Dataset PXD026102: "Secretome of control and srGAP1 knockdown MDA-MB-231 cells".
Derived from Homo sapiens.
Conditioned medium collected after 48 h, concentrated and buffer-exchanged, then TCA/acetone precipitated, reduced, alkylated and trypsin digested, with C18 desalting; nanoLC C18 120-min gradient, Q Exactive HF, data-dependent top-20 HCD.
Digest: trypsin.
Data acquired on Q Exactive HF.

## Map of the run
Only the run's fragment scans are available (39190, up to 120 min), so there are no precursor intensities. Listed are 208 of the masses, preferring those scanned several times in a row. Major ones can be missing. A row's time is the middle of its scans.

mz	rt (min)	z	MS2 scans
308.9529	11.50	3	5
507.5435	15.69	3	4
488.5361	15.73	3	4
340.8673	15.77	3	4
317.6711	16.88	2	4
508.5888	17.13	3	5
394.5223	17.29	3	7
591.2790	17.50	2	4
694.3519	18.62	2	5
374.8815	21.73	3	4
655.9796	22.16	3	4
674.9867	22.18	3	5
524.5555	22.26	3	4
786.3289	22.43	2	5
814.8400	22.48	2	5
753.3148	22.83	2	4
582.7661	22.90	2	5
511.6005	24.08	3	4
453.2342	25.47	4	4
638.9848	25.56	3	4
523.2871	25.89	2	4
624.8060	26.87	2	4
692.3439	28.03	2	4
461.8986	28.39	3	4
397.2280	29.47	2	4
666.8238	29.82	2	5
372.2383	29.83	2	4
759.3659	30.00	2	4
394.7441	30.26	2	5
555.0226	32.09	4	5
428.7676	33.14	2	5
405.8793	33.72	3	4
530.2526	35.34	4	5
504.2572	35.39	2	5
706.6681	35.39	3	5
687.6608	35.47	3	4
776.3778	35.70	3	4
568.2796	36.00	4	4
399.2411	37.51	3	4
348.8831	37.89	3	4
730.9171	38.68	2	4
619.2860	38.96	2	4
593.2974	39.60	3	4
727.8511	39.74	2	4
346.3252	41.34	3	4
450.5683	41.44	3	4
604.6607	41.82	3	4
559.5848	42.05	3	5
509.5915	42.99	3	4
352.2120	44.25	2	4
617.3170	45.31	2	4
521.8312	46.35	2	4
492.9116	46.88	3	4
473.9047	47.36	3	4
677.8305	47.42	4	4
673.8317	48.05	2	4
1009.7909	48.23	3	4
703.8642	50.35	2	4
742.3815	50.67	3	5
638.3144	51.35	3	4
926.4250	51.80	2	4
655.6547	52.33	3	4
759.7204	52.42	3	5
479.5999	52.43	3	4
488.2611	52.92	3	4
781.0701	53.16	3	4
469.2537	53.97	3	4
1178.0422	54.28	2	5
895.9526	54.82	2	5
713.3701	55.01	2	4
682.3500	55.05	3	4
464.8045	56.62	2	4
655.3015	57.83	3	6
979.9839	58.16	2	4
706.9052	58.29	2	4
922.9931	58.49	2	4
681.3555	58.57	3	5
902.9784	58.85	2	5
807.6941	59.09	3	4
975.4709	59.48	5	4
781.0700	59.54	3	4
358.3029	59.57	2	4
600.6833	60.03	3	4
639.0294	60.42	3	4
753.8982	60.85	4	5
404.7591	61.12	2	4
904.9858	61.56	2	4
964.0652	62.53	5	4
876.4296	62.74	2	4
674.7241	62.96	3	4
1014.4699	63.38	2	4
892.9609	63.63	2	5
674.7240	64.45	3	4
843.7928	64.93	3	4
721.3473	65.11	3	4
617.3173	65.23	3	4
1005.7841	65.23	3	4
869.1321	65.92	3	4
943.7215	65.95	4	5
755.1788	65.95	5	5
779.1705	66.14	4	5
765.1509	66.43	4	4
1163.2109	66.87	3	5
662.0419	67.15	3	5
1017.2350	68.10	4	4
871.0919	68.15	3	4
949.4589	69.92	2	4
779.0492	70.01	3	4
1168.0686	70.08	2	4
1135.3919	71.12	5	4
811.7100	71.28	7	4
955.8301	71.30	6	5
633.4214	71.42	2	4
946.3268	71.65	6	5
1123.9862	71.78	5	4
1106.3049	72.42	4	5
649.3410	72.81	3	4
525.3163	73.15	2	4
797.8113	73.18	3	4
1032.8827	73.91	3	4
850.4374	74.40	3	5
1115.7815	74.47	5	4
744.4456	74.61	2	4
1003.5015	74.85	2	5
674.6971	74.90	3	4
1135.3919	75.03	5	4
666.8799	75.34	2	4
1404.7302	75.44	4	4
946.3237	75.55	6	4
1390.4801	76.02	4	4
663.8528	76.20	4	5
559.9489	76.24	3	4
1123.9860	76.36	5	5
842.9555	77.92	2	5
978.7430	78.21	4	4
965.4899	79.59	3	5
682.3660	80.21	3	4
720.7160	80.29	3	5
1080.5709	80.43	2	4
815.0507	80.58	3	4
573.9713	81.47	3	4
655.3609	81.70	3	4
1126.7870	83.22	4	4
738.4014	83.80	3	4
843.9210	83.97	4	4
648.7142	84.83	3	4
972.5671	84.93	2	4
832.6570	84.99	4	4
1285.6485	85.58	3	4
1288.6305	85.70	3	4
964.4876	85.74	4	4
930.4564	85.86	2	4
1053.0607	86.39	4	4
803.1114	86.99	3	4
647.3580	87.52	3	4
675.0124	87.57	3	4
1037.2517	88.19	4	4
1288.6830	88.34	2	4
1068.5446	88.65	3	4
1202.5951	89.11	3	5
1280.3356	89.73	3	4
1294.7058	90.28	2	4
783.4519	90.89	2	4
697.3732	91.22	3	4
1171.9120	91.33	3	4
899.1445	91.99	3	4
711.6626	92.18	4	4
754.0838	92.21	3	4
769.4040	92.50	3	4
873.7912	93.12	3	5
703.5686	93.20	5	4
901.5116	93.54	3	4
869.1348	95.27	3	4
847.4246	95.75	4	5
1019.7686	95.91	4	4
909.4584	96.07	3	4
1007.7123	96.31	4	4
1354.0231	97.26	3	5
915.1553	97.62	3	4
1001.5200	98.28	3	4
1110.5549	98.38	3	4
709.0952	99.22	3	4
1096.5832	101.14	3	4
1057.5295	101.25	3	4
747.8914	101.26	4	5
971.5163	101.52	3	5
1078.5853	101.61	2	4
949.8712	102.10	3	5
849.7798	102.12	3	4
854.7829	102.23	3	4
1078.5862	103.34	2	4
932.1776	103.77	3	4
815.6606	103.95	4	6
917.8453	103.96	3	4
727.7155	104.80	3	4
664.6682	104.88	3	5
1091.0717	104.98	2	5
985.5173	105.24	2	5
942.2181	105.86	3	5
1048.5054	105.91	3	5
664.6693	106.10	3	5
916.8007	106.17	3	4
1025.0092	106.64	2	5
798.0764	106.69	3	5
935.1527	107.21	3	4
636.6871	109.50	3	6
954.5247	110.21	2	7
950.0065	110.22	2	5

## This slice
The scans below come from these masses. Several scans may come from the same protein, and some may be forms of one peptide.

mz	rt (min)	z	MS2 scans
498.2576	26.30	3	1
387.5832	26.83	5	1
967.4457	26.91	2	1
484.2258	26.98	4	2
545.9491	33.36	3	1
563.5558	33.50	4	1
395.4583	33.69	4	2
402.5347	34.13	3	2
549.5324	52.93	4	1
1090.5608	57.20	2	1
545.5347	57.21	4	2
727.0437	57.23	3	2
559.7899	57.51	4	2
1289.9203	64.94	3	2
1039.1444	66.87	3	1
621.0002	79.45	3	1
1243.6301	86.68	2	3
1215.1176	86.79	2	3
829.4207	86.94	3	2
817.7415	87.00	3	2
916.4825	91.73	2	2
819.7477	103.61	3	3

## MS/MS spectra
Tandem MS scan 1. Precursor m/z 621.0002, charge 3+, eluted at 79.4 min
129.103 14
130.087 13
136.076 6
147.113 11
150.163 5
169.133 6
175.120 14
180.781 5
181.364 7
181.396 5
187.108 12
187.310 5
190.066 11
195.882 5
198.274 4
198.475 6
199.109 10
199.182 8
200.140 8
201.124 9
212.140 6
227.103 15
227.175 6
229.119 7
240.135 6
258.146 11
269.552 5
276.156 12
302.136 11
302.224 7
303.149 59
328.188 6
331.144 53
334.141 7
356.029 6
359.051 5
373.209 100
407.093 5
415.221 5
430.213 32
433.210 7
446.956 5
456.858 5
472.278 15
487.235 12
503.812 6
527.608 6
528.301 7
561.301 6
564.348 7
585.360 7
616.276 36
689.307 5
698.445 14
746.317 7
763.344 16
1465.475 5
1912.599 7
Best hit: [Carbamidomethyl]-C[Carbamidomethyl]LVGEFVSDVLLVPEK [medium, 75%]
Fragment assignments:
147.113: y1
276.156: y2
373.209: y3
187.108: y3^2+
472.278: y4
585.360: y5
698.445: y6
331.144: b2
430.213: b3
487.235: b4
616.276: b5
763.344: b6
129.103: y1-18
130.087: y1-17
258.146: y2-18
190.066: a1
303.149: a2
199.109: internal-PE-28
199.182: internal-LL-28
227.103: internal-PE
227.175: internal-LL
302.136: internal-VSD
328.188: internal-DVL
334.141: internal-GEF
415.221: internal-SDVL
433.210: internal-VGEF

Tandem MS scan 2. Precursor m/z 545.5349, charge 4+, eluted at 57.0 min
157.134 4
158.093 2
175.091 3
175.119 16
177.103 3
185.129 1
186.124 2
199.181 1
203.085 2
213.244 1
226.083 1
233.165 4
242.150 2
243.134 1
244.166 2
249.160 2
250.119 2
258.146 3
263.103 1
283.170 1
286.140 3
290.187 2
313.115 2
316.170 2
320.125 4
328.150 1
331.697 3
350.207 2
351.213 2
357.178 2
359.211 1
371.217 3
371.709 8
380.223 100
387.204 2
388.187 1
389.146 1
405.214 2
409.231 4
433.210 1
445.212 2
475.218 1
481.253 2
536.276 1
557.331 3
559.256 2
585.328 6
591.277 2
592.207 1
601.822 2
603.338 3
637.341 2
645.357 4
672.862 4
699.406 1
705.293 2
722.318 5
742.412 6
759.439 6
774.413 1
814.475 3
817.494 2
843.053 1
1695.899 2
Best hit: MALENYLAALQSDPPRPHR [high, 99%]
Fragment assignments:
175.119: y1
409.231: y3
283.170: y4^2+
331.697: y5^2+
759.439: y6
380.223: y6^2+
481.253: y8^2+
601.822: y10^2+
637.341: y11^2+
672.862: y12^2+
203.085: b2
316.170: b3
445.212: b4
559.256: b5
722.318: b6
158.093: y1-17
645.357: y5-17
742.412: y6-17
371.709: y6-17^2+
536.276: y9-18^2+
705.293: b6-17
175.091: a2
157.134: internal-AL-28
185.129: internal-AL
242.150: internal-LQ
243.134: internal-LE
351.213: internal-PPR
357.178: internal-LEN
585.328: internal-PPRPH

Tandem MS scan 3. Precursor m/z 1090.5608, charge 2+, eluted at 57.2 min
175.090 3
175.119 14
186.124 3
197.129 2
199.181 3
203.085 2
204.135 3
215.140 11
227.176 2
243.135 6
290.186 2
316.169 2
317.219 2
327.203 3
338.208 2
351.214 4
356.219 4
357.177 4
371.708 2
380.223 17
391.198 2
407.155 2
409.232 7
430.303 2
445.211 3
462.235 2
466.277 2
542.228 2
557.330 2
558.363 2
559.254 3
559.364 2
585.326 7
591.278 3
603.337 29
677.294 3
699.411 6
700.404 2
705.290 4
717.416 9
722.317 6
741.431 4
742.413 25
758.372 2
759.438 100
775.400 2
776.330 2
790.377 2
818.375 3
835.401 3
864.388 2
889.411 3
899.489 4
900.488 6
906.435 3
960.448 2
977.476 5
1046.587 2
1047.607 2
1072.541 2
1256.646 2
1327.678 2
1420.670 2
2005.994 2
Best hit: MALENYLAALQSDPPRPHR via the M+1 peak [high, 99%]
Fragment assignments:
175.119: y1
409.232: y3
759.438: y6
203.085: b2
316.169: b3
445.211: b4
559.254: b5
722.317: b6
835.401: b7
906.435: b8
977.476: b9
1420.670: b13
742.413: y6-17
1256.646: y11-17
1327.678: y12-17
542.228: b5-17
705.290: b6-17
818.375: b7-17
889.411: b8-17
960.448: b9-17
1072.541: b10-18
175.090: a2
215.140: internal-LE-28
243.135: internal-LE
351.214: internal-PPR
357.177: internal-LEN
391.198: internal-NYL
407.155: internal-ENY
462.235: internal-NYLA
585.326: internal-PPRPH

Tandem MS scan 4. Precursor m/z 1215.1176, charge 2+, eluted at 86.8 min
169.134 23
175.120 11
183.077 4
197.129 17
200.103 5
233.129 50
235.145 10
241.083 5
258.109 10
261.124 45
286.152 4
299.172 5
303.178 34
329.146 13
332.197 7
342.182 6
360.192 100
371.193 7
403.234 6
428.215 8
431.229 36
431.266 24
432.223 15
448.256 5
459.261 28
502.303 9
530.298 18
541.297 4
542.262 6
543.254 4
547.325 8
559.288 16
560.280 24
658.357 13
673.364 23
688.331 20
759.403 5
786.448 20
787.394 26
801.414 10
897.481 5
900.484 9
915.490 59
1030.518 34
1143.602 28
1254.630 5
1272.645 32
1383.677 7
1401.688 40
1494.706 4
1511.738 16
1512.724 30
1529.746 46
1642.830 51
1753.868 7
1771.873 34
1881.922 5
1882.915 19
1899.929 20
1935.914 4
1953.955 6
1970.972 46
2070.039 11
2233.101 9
Best hit: VPYVAQEIQEEIDELLQEQR [high, 99%]
Fragment assignments:
175.120: y1
303.178: y2
432.223: y3
560.280: y4
673.364: y5
786.448: y6
915.490: y7
1030.518: y8
1143.602: y9
1272.645: y10
1401.688: y11
1529.746: y12
1642.830: y13
1771.873: y14
1899.929: y15
1970.972: y16
2070.039: y17
2233.101: y18
197.129: b2
360.192: b3
459.261: b4
530.298: b5
658.357: b6
787.394: b7
900.484: b8
286.152: y2-17
543.254: y4-17
897.481: y7-18
1254.630: y10-18
1383.677: y11-18
1511.738: y12-18
1512.724: y12-17
1753.868: y14-18
1881.922: y15-18
1882.915: y15-17
1953.955: y16-17
342.182: b3-18
169.134: a2
332.197: a3
431.266: a4
502.303: a5
759.403: a7
200.103: internal-AQ
233.129: internal-PY-28
258.109: internal-QE
261.124: internal-PY
299.172: internal-VAQ
329.146: internal-AQE
371.193: internal-QEI
428.215: internal-VAQE
431.229: internal-PYVA
559.288: internal-PYVAQ
688.331: internal-PYVAQE

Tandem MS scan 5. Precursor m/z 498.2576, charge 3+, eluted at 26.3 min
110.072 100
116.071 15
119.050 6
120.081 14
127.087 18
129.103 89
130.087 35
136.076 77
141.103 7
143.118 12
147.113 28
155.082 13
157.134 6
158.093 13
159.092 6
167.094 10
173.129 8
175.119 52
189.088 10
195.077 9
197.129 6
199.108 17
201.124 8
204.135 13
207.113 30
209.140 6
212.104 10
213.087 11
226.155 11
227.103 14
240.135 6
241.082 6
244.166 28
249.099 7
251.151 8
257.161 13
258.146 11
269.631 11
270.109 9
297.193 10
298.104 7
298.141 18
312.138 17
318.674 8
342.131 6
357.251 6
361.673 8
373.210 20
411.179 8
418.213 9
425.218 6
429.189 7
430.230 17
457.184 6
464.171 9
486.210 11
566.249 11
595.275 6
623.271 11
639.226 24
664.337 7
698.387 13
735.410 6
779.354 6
Best hit: HYQH[Carbamidomethyl]VLAVDPEK [medium, 65%]; H[Carbamidomethyl]YQHVLAVDPEK [very low, 5%]
Fragment assignments under the best match:
147.113: y1
373.210: y3
429.189: b3
623.271: b4
312.138: b4^2+
361.673: b5^2+
418.213: b6^2+
129.103: y1-18
130.087: y1-17
258.146: y2-18
411.179: b3-18
595.275: a4
342.131: internal-DPE
486.210: internal-YQH[Carbamidomethyl]
110.072: imm. H
136.076: imm. Y

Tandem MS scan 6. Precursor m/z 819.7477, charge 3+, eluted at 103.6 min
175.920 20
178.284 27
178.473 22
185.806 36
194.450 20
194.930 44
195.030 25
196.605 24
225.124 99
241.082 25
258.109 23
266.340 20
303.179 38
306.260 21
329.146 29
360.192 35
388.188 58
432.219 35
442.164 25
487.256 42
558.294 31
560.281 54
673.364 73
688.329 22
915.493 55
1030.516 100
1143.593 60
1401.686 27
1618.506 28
Relative to scan 4, this peptide measures about 28.00 Da heavier. The peaks in common include that scan's y2, y3, y4, y5, y7, y8, y9 and y11. Shifted by that mass: that scan's b2 to 225.124, b3 to 388.188, b4 to 487.256, b5 to 558.294.
Best hit: [Formyl]-VPYVAQEIQEEIDELLQEQR [fairly high, 90%]
Fragment assignments:
303.179: y2
432.219: y3
560.281: y4
673.364: y5
915.493: y7
1030.516: y8
1143.593: y9
1401.686: y11
225.124: b2
388.188: b3
487.256: b4
558.294: b5
360.192: a3
258.109: internal-QE
329.146: internal-AQE
688.329: internal-PYVAQE

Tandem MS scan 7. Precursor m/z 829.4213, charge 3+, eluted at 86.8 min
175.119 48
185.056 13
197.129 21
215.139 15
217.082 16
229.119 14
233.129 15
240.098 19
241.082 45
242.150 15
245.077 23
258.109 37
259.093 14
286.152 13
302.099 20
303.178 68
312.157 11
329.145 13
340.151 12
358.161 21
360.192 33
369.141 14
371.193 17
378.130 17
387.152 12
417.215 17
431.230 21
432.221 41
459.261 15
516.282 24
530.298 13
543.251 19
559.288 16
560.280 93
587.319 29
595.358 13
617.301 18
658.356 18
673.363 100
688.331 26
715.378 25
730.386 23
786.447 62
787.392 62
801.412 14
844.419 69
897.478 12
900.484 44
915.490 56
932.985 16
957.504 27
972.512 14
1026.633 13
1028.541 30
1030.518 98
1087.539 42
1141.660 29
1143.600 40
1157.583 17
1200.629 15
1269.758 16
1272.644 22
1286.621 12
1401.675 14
Best hit: no confident match

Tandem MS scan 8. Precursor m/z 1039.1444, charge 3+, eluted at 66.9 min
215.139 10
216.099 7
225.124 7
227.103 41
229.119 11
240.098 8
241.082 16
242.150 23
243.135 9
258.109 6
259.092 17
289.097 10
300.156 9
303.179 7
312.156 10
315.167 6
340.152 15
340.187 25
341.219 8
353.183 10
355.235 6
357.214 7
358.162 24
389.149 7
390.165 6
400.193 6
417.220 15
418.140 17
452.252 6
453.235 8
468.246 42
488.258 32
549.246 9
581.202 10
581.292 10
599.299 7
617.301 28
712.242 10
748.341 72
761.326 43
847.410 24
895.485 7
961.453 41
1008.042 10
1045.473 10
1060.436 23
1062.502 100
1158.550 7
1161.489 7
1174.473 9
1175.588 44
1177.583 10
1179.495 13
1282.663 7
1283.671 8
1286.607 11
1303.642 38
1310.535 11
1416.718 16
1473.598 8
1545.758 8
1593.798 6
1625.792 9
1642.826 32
Best hit: EEVLQYC[Carbamidomethyl]QEMYPELQITNVMEANQR [high, 99%]
Fragment assignments:
303.179: y2
417.220: y3
488.258: y4
617.301: y5
748.341: y6
847.410: y7
961.453: y8
1062.502: y9
1175.588: y10
1303.642: y11
1416.718: y12
1545.758: y13
1642.826: y14
259.092: b2
358.162: b3
599.299: b5
1179.495: b9
1310.535: b10
1473.598: b11
400.193: y3-17
1045.473: y9-17
1158.550: y10-17
1286.607: y11-17
1625.792: y14-17
241.082: b2-18
340.152: b3-18
453.235: b4-18
581.292: b5-18
1161.489: b9-18
215.139: internal-IT
216.099: internal-TN
225.124: internal-EL-18
227.103: internal-PE
229.119: internal-EV
240.098: internal-QE-18
242.150: internal-LQ
243.135: internal-EL
258.109: internal-QE
289.097: internal-C[Carbamidomethyl]Q
315.167: internal-TNV
340.187: internal-PEL
341.219: internal-VLQ
355.235: internal-LQI
389.149: internal-QEM
390.165: internal-YPE
418.140: internal-C[Carbamidomethyl]QE
468.246: internal-PELQ
581.202: internal-YC[Carbamidomethyl]QE

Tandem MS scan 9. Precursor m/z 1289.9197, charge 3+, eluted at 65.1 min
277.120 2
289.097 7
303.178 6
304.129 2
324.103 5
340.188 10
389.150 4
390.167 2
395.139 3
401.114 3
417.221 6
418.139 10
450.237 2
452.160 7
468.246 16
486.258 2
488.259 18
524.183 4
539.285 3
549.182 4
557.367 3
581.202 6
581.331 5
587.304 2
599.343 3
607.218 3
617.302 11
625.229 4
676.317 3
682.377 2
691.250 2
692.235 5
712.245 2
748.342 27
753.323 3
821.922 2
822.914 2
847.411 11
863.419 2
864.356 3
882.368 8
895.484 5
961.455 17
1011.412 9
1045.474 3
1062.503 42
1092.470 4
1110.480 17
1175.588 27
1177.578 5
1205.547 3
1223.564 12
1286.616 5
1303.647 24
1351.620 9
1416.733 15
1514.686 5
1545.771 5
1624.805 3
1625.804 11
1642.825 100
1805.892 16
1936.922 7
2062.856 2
Relative to scan 8, the neutral mass is about 752.33 Da heavier. Recurring here: that scan's y7, y8, y9, y10, y11, y12, y13 and y14. Moved by the same mass: scan 8's b2 to 1011.412 (b8 here), b3 to 1110.480 (b9 here), b5 to 1351.620 (b11 here), b10 to 2062.856 (b16 here).
Best hit: SC[Carbamidomethyl]FETKEEVLQYC[Carbamidomethyl]QEMYPELQITNVMEANQR [high, 99%]
Fragment assignments:
303.178: y2
417.221: y3
488.259: y4
617.302: y5
748.342: y6
847.411: y7
961.455: y8
1062.503: y9
1175.588: y10
1303.647: y11
1416.733: y12
1545.771: y13
1642.825: y14
821.922: y14^2+
1805.892: y15
1936.922: y16
395.139: b3
524.183: b4
625.229: b5
753.323: b6
882.368: b7
1011.412: b8
1110.480: b9
1223.564: b10
1351.620: b11
676.317: b11^2+
1514.686: b12
2062.856: b16
1045.474: y9-17
1286.616: y11-17
1624.805: y14-18
1625.804: y14-17
607.218: b5-18
864.356: b7-18
1092.470: b9-18
1205.547: b10-18
277.120: internal-FE
289.097: internal-C[Carbamidomethyl]Q
324.103: internal-YC[Carbamidomethyl]
340.188: internal-PEL
389.150: internal-QEM
390.167: internal-YPE
418.139: internal-C[Carbamidomethyl]QE
452.160: internal-QYC[Carbamidomethyl]
468.246: internal-PELQ
486.258: internal-KEEV
549.182: internal-C[Carbamidomethyl]QEM
581.202: internal-YC[Carbamidomethyl]QE
581.331: internal-PELQI
682.377: internal-PELQIT

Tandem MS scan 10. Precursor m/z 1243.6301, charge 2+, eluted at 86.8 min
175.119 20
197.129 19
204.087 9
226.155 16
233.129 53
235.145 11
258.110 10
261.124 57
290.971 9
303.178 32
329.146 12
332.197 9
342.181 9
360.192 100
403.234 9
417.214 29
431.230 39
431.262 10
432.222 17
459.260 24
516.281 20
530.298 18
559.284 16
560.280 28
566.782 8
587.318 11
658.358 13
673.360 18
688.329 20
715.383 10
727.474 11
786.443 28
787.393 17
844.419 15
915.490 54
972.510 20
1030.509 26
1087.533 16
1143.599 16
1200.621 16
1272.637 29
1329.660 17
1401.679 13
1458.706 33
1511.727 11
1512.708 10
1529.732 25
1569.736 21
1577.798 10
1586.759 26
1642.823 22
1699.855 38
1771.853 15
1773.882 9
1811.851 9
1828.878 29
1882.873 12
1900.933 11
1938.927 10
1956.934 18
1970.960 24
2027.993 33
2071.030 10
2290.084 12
Best hit: VPYVAQE[Carbamidomethyl]IQEEIDELLQEQR [very low, 30%]; VPYVAQEIQEEID[Carbamidomethyl]ELLQEQR [very low, 15%]; VPYVAQEIQEEIDE[Carbamidomethyl]LLQEQR [very low, 10%]; VPYVAQEIQEE[Carbamidomethyl]IDELLQEQR [very low, 10%]
Fragment assignments under the best match:
175.119: y1
303.178: y2
432.222: y3
560.280: y4
673.360: y5
786.443: y6
915.490: y7
1030.509: y8
1143.599: y9
1272.637: y10
1401.679: y11
1529.732: y12
1642.823: y13
1828.878: y14
1956.934: y15
2027.993: y16
2290.084: y18
197.129: b2
360.192: b3
459.260: b4
530.298: b5
658.358: b6
844.419: b7
1511.727: y12-18
1512.708: y12-17
1811.851: y14-17
1938.927: y15-18
342.181: b3-18
332.197: a3
431.262: a4
233.129: internal-PY-28
258.110: internal-QE
261.124: internal-PY
431.230: internal-PYVA
559.284: internal-PYVAQ

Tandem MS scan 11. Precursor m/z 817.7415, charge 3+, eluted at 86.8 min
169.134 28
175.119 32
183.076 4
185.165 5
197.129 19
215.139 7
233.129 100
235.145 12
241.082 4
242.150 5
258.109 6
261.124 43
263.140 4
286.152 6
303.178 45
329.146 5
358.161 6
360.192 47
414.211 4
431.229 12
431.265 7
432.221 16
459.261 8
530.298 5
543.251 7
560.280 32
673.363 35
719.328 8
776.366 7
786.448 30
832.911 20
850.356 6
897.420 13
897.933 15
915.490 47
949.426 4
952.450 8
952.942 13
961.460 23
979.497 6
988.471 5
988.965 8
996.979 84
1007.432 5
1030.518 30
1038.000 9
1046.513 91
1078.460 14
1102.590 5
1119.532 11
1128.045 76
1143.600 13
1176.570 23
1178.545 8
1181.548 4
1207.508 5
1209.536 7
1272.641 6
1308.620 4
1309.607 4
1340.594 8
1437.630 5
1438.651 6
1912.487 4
Against scan 4, this peptide measures about 21.98 Da heavier. The peaks in common include scan 4's y3, y4, y5, y6, y7, y8, y9 and y10.
Best hit: VPYVAQEIQEEIDELLQEQR with a sodium ion in place of a proton (+21.982 Da) (unlocalised) [fairly high, 90%]
Fragment assignments:
175.119: y1
303.178: y2
432.221: y3
560.280: y4
673.363: y5
786.448: y6
915.490: y7
1030.518: y8
1143.600: y9
1272.641: y10
776.366: y12^2+
832.911: y13^2+
961.460: y15^2+
996.979: y16^2+
1046.513: y17^2+
1128.045: y18^2+
1176.570: y19^2+
197.129: b2
360.192: b3
459.261: b4
530.298: b5
1308.620: b11
286.152: y2-17
414.211: y3-18
543.251: y4-17
952.450: y15-18^2+
952.942: y15-17^2+
988.471: y16-17^2+
1038.000: y17-17^2+
1119.532: y18-17^2+
169.134: a2
431.265: a4
233.129: internal-PY-28
235.145: internal-YV-28
242.150: internal-IQ
258.109: internal-QE
261.124: internal-PY
263.140: internal-YV
329.146: internal-AQE
358.161: internal-EID
431.229: internal-PYVA
988.965: y16-17^2+ M+1

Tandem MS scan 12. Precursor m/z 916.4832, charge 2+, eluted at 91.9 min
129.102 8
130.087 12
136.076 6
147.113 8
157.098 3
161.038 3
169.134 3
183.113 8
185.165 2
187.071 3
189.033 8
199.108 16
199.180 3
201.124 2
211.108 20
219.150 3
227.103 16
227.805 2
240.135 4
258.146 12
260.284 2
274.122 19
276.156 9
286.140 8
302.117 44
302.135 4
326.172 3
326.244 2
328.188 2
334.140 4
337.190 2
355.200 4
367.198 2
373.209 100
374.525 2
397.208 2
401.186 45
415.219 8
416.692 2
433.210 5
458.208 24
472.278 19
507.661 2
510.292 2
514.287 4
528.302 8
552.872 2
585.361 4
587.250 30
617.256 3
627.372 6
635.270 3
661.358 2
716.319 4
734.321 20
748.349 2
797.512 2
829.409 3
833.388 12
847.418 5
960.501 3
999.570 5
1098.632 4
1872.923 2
Best hit: [Formyl]-C[Carbamidomethyl]LVGEFVSDVLLVPEK [fairly high, 90%]
Fragment assignments:
147.113: y1
276.156: y2
373.209: y3
472.278: y4
585.361: y5
797.512: y7
999.570: y9
189.033: b1
302.117: b2
401.186: b3
458.208: b4
587.250: b5
734.321: b6
833.388: b7
129.102: y1-18
130.087: y1-17
258.146: y2-18
355.200: y3-18
161.038: a1
274.122: a2
157.098: internal-VG
187.071: internal-GE
199.108: internal-PE-28
227.103: internal-PE
286.140: internal-VGE
302.135: internal-VSD
326.172: internal-VPE
326.244: internal-VLL
328.188: internal-DVL
334.140: internal-GEF
415.219: internal-SDVL
433.210: internal-VGEF

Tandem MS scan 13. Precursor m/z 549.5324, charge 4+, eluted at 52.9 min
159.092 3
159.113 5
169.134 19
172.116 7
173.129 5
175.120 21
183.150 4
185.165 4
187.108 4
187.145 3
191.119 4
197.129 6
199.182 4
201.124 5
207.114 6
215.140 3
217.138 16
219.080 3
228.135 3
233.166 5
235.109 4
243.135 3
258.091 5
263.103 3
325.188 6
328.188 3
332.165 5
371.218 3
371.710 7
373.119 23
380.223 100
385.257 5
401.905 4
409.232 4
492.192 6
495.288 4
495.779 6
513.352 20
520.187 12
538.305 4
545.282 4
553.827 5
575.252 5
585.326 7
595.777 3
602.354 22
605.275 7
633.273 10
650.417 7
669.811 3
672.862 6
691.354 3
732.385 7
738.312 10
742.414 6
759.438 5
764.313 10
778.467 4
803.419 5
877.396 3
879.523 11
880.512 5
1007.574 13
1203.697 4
Against scan 2, this peptide measures about 15.99 Da heavier. The peaks in common include that scan's y1, y3, y6, y6^2+ and y12^2+. Moved by the same mass: that scan's b2 to 219.080, b3 to 332.165, b5 to 575.252, b6 to 738.312.
Best hit: M[Oxidation]ALENYLAALQSDPPRPHR [high, 99%]
Fragment assignments:
175.120: y1
409.232: y3
759.438: y6
380.223: y6^2+
545.282: y9^2+
672.862: y12^2+
219.080: b2
332.165: b3
575.252: b5
738.312: b6
742.414: y6-17
371.710: y6-17^2+
585.326: internal-PPRPH
Likely also present: MIPC[Carbamidomethyl]DFLIPVQTQHPIRK [z=4] - y4 513.352, b6 764.313, y6 778.467, b7 877.396, y7 879.523, y8 1007.574, y10 1203.697

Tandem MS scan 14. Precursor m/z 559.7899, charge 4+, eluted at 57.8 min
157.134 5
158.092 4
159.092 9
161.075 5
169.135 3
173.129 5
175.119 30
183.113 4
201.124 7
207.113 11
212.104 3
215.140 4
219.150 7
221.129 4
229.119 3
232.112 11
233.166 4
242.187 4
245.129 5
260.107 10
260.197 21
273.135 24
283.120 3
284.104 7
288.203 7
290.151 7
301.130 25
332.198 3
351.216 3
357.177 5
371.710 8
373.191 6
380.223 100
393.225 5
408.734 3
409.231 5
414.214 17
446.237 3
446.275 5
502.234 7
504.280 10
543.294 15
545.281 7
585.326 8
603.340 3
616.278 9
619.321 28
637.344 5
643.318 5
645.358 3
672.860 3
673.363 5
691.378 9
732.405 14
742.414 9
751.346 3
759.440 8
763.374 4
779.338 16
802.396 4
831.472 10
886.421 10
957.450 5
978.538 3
Against scan 2, this peptide measures about 57.02 Da heavier. Shared peaks include scan 2's y1, y3, y6, y6^2+, y11^2+ and y12^2+. Shifted by that mass: scan 2's b2 to 260.107, b3 to 373.191, b4 to 502.234, b5 to 616.278, b6 to 779.338.
Best hit: [Carbamidomethyl]-MALENYLAALQSDPPRPHR [medium, 70%]
Fragment assignments:
175.119: y1
409.231: y3
759.440: y6
380.223: y6^2+
545.281: y9^2+
637.344: y11^2+
672.860: y12^2+
260.107: b2
373.191: b3
502.234: b4
616.278: b5
779.338: b6
158.092: y1-17
645.358: y5-17
742.414: y6-17
371.710: y6-17^2+
161.075: a1
232.112: a2
751.346: a6
351.216: internal-PPR
357.177: internal-LEN
585.326: internal-PPRPH
673.363: y12^2+ M+1

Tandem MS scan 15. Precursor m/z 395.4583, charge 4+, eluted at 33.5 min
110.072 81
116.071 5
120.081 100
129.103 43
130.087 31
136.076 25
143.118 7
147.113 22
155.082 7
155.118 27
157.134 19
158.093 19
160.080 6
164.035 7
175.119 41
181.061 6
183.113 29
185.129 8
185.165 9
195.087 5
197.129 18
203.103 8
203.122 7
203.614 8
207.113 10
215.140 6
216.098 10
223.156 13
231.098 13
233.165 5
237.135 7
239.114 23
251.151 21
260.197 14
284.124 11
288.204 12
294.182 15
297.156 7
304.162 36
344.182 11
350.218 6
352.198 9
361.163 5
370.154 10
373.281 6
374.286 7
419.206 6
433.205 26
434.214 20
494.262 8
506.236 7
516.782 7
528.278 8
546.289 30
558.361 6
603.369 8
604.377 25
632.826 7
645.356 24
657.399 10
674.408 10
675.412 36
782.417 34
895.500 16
Best hit: SQVMTHLHVIEER [high, 99%]
Fragment assignments:
175.119: y1
304.162: y2
433.205: y3
546.289: y4
645.356: y5
782.417: y6
895.500: y7
516.782: y8^2+
632.826: y10^2+
216.098: b2
158.093: y1-17
528.278: y4-18
297.156: b3-18
350.218: internal-LHV
352.198: internal-THL
370.154: internal-MTH
110.072: imm. H

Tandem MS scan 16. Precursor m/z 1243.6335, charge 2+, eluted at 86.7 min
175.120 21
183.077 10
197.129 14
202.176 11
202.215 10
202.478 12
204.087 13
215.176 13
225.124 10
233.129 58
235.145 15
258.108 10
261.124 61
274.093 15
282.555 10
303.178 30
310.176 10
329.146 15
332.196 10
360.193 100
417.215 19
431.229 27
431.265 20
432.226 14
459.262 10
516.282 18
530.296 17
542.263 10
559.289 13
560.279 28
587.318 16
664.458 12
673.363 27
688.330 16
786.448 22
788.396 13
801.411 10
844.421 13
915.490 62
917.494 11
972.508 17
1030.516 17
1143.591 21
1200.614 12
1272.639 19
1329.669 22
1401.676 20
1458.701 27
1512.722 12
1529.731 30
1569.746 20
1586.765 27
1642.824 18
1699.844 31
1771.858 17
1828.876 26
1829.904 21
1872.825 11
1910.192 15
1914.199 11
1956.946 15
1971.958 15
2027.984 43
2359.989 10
Relative to scan 4, the neutral mass is about 57.03 Da heavier. Shared peaks include scan 4's y6, y7, y8, y9, y10, y11, y12 and y13. Shifted by that mass: scan 4's b7 to 844.421, y14 to 1828.876, y15 to 1956.946, y16 to 2027.984.
Best hit: VPYVAQE[Carbamidomethyl]IQEEIDELLQEQR [medium, 65%]
Fragment assignments:
175.120: y1
303.178: y2
432.226: y3
560.279: y4
673.363: y5
786.448: y6
915.490: y7
1030.516: y8
1143.591: y9
1272.639: y10
1401.676: y11
1529.731: y12
1642.824: y13
1828.876: y14
1956.946: y15
2027.984: y16
197.129: b2
360.193: b3
459.262: b4
530.296: b5
844.421: b7
542.263: y4-18
1512.722: y12-17
332.196: a3
431.265: a4
233.129: internal-PY-28
258.108: internal-QE
261.124: internal-PY
431.229: internal-PYVA
559.289: internal-PYVAQ

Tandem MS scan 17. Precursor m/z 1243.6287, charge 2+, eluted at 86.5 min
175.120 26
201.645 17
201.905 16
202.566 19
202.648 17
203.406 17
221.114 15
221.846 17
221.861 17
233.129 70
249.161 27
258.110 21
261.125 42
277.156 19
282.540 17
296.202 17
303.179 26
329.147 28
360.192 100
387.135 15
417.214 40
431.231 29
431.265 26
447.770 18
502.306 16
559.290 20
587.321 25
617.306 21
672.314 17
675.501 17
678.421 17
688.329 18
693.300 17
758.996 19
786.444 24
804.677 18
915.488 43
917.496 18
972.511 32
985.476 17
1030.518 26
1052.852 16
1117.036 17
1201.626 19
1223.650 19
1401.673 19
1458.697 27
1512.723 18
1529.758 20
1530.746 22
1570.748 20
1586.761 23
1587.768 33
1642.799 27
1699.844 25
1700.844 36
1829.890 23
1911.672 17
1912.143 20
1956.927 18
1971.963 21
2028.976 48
Relative to scan 4, the neutral mass is about 57.02 Da heavier. The peaks in common include that scan's y1, y2, y6, y7, y8, y11 and y12. Shifted by that mass: scan 4's b3 to 417.214, b5 to 587.321.
Best hit: [Carbamidomethyl]-VPYVAQEIQEEIDELLQEQR [low, 50%]; VPYVAQEIQEE[Carbamidomethyl]IDELLQEQR [very low, 10%]; VPYVAQEIQE[Carbamidomethyl]EIDELLQEQR [very low, 10%]
Fragment assignments under the best match:
175.120: y1
303.179: y2
786.444: y6
915.488: y7
1030.518: y8
1401.673: y11
1529.758: y12
1117.036: y18^2+
417.214: b3
587.321: b5
1512.723: y12-17
329.147: internal-AQE
360.192: internal-PYV
431.231: internal-PYVA
559.290: internal-PYVAQ
688.329: internal-PYVAQE

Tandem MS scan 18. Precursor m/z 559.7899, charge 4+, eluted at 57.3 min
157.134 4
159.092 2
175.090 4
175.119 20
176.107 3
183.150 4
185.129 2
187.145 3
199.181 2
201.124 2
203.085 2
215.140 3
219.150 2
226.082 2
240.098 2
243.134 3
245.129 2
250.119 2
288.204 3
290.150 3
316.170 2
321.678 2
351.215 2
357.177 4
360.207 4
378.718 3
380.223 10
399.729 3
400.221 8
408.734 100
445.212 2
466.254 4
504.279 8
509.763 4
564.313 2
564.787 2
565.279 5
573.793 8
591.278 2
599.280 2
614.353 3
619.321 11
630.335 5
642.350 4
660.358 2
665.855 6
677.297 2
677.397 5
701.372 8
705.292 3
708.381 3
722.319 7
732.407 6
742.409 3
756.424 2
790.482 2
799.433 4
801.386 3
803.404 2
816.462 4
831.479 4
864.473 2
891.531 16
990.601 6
Relative to scan 2, this peptide measures about 57.02 Da heavier. Recurring here: that scan's b2, b3, b4, b6 and y1. Shifted by that mass, divided by the ion's charge: scan 2's y3 to 466.254, y5^2+ to 360.207, y6 to 816.462, y6^2+ to 408.734, y8^2+ to 509.763.
Best hit: MALENYLAALQSDPPRPH[Carbamidomethyl]R [medium, 70%]
Fragment assignments:
175.119: y1
466.254: y3
360.207: y5^2+
816.462: y6
408.734: y6^2+
509.763: y8^2+
573.793: y9^2+
630.335: y10^2+
665.855: y11^2+
701.372: y12^2+
203.085: b2
316.170: b3
445.212: b4
722.319: b6
799.433: y6-17
400.221: y6-17^2+
564.787: y9-18^2+
565.279: y9-17^2+
705.292: b6-17
175.090: a2
157.134: internal-AL-28
185.129: internal-AL
215.140: internal-LE-28
243.134: internal-LE
351.215: internal-PPR
357.177: internal-LEN
642.350: internal-PPRPH[Carbamidomethyl]

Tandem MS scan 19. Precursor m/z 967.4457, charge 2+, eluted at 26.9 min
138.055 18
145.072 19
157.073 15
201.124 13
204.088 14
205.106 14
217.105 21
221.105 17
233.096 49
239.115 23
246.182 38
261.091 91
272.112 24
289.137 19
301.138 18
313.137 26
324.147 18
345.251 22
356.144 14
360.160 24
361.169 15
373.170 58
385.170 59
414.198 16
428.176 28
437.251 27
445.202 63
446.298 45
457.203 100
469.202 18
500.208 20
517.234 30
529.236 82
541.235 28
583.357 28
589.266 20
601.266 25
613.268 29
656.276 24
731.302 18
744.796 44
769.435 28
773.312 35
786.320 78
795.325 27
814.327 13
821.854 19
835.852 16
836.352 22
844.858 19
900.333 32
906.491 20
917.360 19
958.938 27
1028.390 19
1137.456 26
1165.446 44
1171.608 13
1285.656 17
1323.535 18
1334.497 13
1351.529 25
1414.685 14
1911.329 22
Best hit: MEVC[Carbamidomethyl]ENHQHWHTVVK [high, 99%]
Fragment assignments:
246.182: y2
345.251: y3
446.298: y4
583.357: y5
769.435: y6
906.491: y7
1171.608: y9
1285.656: y10
1414.685: y11
261.091: b2
360.160: b3
900.333: b7
1028.390: b8
1165.446: b9
1351.529: b10
744.796: b11^2+
795.325: b12^2+
844.858: b13^2+
1334.497: b10-17
786.320: b12-18^2+
835.852: b13-18^2+
836.352: b13-17^2+
233.096: a2
1137.456: a9
1323.535: a10
958.938: p-17^2+
201.124: internal-TV
221.105: internal-HT-18
239.115: internal-HT
324.147: internal-HW
437.251: internal-HTVV
589.266: internal-HQHW

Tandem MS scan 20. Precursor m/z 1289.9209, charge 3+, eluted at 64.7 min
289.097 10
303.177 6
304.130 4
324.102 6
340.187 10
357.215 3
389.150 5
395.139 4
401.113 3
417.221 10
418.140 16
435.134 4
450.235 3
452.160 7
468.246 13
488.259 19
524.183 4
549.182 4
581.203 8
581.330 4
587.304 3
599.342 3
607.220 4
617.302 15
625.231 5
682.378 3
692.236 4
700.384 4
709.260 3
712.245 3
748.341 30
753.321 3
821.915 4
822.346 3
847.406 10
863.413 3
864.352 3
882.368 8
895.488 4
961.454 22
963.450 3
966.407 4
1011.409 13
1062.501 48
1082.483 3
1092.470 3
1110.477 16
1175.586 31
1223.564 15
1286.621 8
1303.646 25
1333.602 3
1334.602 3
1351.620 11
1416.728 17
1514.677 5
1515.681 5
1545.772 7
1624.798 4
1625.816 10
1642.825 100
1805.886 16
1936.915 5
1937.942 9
Same precursor as scan 9 and at about the same time. Shared peaks include that scan's y10, y11, y12, y13, y14, y14^2+, y15 and y16.
Best hit: SC[Carbamidomethyl]FETKEEVLQYC[Carbamidomethyl]QEMYPELQITNVMEANQR [high, 99%]
Fragment assignments:
303.177: y2
417.221: y3
488.259: y4
617.302: y5
748.341: y6
847.406: y7
961.454: y8
1062.501: y9
1175.586: y10
1303.646: y11
1416.728: y12
1545.772: y13
1642.825: y14
821.915: y14^2+
1805.886: y15
1936.915: y16
395.139: b3
524.183: b4
625.231: b5
753.321: b6
882.368: b7
1011.409: b8
1110.477: b9
1223.564: b10
1351.620: b11
1514.677: b12
966.407: b15^2+
1286.621: y11-17
607.220: b5-18
864.352: b7-18
1092.470: b9-18
1333.602: b11-18
1334.602: b11-17
1082.483: a9
289.097: internal-C[Carbamidomethyl]Q
324.102: internal-YC[Carbamidomethyl]
340.187: internal-PEL
389.150: internal-QEM
418.140: internal-C[Carbamidomethyl]QE
452.160: internal-QYC[Carbamidomethyl]
468.246: internal-PELQ
549.182: internal-C[Carbamidomethyl]QEM
581.203: internal-YC[Carbamidomethyl]QE
581.330: internal-PELQI
682.378: internal-PELQIT
1515.681: b12 M+1

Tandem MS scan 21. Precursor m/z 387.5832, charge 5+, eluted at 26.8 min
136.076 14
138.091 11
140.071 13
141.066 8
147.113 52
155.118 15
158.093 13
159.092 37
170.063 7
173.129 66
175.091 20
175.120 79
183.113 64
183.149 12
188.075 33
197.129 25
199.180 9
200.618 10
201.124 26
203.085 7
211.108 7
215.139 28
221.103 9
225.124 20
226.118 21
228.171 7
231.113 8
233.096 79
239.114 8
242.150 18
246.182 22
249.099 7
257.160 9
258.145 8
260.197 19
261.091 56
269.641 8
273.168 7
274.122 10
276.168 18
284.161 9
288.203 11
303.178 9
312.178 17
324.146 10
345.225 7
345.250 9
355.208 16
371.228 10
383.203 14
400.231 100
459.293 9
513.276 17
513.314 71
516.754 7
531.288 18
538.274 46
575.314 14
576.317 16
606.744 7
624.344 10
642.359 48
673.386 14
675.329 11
Same neutral mass as scan 19, at another charge and at about the same time. The peaks in common include that scan's b2, y2 and y3.
Best hit: MEVC[Carbamidomethyl]ENHQHWHTVVK [fairly high, 90%]
Fragment assignments:
147.113: y1
246.182: y2
345.250: y3
173.129: y3^2+
261.091: b2
228.171: y2-18
215.139: y4-17^2+
233.096: a2
159.092: imm. W

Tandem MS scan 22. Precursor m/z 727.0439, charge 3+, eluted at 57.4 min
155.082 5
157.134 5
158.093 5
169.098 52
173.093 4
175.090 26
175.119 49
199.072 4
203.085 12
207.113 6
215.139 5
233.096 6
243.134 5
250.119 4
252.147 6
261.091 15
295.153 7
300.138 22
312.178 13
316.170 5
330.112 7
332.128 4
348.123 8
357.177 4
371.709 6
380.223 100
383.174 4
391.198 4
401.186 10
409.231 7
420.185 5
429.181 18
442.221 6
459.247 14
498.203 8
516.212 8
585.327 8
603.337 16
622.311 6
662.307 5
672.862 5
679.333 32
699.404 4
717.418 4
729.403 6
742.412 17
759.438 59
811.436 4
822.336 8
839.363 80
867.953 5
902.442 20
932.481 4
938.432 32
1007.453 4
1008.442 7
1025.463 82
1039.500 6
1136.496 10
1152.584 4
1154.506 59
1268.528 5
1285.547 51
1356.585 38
Same neutral mass as scan 2, at another charge and at about the same time. Shared peaks include scan 2's b2, b3, y1, y3, y6, y6^2+ and y12^2+.
Best hit: MALENYLAALQSDPPRPHR [high, 99%]
Fragment assignments:
175.119: y1
312.178: y2
409.231: y3
759.438: y6
380.223: y6^2+
672.862: y12^2+
729.403: y13^2+
867.953: y15^2+
932.481: y16^2+
203.085: b2
316.170: b3
158.093: y1-17
295.153: y2-17
742.412: y6-17
371.709: y6-17^2+
175.090: a2
357.177: internal-LEN
391.198: internal-NYL
585.327: internal-PPRPH

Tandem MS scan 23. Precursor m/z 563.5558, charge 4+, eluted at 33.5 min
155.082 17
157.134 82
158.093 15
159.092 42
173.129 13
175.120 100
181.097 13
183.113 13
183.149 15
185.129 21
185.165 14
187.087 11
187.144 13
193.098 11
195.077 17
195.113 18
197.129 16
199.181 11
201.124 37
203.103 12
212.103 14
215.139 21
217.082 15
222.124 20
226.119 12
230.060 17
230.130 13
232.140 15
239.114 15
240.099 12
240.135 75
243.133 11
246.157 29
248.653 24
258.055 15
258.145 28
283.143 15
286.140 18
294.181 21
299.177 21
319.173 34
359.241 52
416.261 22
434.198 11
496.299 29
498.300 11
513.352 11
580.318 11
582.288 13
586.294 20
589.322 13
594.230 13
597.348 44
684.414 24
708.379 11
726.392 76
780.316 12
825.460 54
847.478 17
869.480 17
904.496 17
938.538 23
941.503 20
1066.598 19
Best hit: ALEKEAASEKQQLVETHLAR [high, 99%]
Fragment assignments:
175.120: y1
246.157: y2
359.241: y3
496.299: y4
248.653: y4^2+
597.348: y5
299.177: y5^2+
726.392: y6
825.460: y7
938.538: y8
1066.598: y9
185.129: b2
158.093: y1-17
580.318: y5-17
708.379: y6-18
589.322: y10-17^2+
157.134: a2
215.139: internal-LE-28
217.082: internal-SE
239.114: internal-TH
240.135: internal-EK-18
243.133: internal-LE
258.145: internal-EK

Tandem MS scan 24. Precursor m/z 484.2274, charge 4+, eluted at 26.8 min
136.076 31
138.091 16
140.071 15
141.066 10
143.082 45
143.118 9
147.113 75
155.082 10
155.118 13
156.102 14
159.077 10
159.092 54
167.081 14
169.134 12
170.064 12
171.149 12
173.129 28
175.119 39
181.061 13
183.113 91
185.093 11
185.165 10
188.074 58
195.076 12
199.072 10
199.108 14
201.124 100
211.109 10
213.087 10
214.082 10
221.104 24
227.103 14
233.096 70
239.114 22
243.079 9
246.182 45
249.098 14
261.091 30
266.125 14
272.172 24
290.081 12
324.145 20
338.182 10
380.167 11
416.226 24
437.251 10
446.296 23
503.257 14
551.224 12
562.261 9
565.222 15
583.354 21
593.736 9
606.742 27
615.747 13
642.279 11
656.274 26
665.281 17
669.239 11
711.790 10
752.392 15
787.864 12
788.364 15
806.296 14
The same neutral mass as scan 21, at another charge and at about the same time. The peaks in common include that scan's b2, y1, y2 and y3^2+.
Best hit: MEVC[Carbamidomethyl]ENHQHWHTVVK [high, 99%]
Fragment assignments:
147.113: y1
246.182: y2
173.129: y3^2+
446.296: y4
583.354: y5
787.864: y12^2+
261.091: b2
243.079: b2-18
233.096: a2
338.182: internal-HTV
380.167: internal-NHQ
437.251: internal-HTVV
159.092: imm. W
788.364: y12^2+ M+1

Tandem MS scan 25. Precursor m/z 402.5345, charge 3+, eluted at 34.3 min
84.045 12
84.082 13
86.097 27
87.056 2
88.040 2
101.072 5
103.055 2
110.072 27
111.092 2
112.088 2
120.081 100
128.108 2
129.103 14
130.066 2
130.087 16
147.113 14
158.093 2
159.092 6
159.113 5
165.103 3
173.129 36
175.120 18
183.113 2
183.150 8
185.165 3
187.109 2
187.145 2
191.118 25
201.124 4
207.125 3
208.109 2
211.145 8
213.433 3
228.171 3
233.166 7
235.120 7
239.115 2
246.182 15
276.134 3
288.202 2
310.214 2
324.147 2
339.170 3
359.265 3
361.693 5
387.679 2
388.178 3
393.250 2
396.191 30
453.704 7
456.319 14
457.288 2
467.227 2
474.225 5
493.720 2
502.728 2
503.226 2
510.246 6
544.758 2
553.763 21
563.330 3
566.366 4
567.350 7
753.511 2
Best hit: VSIDNWC[Carbamidomethyl]RR [high, 99%]
Fragment assignments:
175.120: y1
339.170: y4^2+
396.191: y5^2+
453.704: y6^2+
510.246: y7^2+
553.763: y8^2+
187.109: b2
158.093: y1-17
474.225: y3-17
387.679: y5-17^2+
544.758: y8-18^2+
159.113: a2
86.097: imm. L/I
87.056: imm. N
88.040: imm. D
112.088: imm. R-17
159.092: imm. W

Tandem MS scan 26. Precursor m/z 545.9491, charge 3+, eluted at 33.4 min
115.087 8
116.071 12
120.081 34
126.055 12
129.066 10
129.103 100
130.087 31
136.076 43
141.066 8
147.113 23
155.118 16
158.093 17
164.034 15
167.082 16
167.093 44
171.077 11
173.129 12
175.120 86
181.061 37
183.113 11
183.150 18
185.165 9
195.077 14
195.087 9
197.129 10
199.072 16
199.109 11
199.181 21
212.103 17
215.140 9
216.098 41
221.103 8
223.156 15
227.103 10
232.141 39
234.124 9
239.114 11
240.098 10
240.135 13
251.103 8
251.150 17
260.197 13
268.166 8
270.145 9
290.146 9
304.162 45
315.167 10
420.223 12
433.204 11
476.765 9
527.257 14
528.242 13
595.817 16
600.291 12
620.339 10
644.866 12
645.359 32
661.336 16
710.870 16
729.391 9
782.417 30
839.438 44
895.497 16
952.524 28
Compared with scan 15, the neutral mass is about 57.02 Da heavier. Recurring here: scan 15's b2, y1, y2, y3 and y5. Moved by the same mass, divided by the ion's charge: scan 15's y6 to 839.438, y7 to 952.524, y10^2+ to 661.336.
Best hit: SQVMTHLH[Carbamidomethyl]VIEER [medium, 75%]
Fragment assignments:
175.120: y1
304.162: y2
433.204: y3
645.359: y5
839.438: y6
420.223: y6^2+
952.524: y7
476.765: y7^2+
595.817: y9^2+
661.336: y10^2+
710.870: y11^2+
216.098: b2
315.167: b3
158.093: y1-17
199.072: b2-17

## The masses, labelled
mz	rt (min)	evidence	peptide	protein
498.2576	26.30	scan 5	HYQH[Carbamidomethyl]VLAVDPEK (uncertain)	APLP2, if the peptide is right
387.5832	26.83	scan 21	MEVC[Carbamidomethyl]ENHQHWHTVVK	APLP2
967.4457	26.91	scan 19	MEVC[Carbamidomethyl]ENHQHWHTVVK	APLP2
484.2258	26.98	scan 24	MEVC[Carbamidomethyl]ENHQHWHTVVK	APLP2
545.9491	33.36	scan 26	SQVMTHLH[Carbamidomethyl]VIEER (uncertain)	APLP2, if the peptide is right
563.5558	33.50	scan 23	ALEKEAASEKQQLVETHLAR	APLP2
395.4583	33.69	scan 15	SQVMTHLHVIEER	APLP2
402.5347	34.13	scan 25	VSIDNWC[Carbamidomethyl]RR	APLP2
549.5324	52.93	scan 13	M[Oxidation]ALENYLAALQSDPPRPHR	APLP2
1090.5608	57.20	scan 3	MALENYLAALQSDPPRPHR via the M+1 peak	APLP2
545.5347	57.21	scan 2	MALENYLAALQSDPPRPHR	APLP2
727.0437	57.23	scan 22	MALENYLAALQSDPPRPHR	APLP2
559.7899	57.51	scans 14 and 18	MALENYLAALQSDPPRPH[Carbamidomethyl]R (uncertain)	APLP2, if the peptide is right
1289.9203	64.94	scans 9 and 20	SC[Carbamidomethyl]FETKEEVLQYC[Carbamidomethyl]QEMYPELQITNVMEANQR	APLP2
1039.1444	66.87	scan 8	EEVLQYC[Carbamidomethyl]QEMYPELQITNVMEANQR	APLP2
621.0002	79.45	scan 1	[Carbamidomethyl]-C[Carbamidomethyl]LVGEFVSDVLLVPEK (uncertain)	APLP2, if the peptide is right
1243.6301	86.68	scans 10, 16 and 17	VPYVAQE[Carbamidomethyl]IQEEIDELLQEQR (uncertain)	APLP2, if the peptide is right
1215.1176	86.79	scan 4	VPYVAQEIQEEIDELLQEQR	APLP2
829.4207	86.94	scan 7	unknown	-
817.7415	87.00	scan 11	VPYVAQEIQEEIDELLQEQR + a sodium ion in place of a proton (+21.982 Da) (site open)	APLP2
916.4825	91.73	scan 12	[Formyl]-C[Carbamidomethyl]LVGEFVSDVLLVPEK	APLP2
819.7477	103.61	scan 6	[Formyl]-VPYVAQEIQEEIDELLQEQR	APLP2

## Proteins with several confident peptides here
- Scans 2, 3, 4, 6, 8, 9, 11, 12, 13, 15, 19, 20, 21, 22, 23, 24 and 25: 9 peptides of Amyloid beta precursor like protein 2 (APLP2, Q06481). These scans cover residues 79-118, 133-148, 157-171, 440-459, 470-488, 527-539 and 550-569 of its 763 residues. Scans 1, 5, 10, 14, 16, 17, 18 and 26 may belong here too.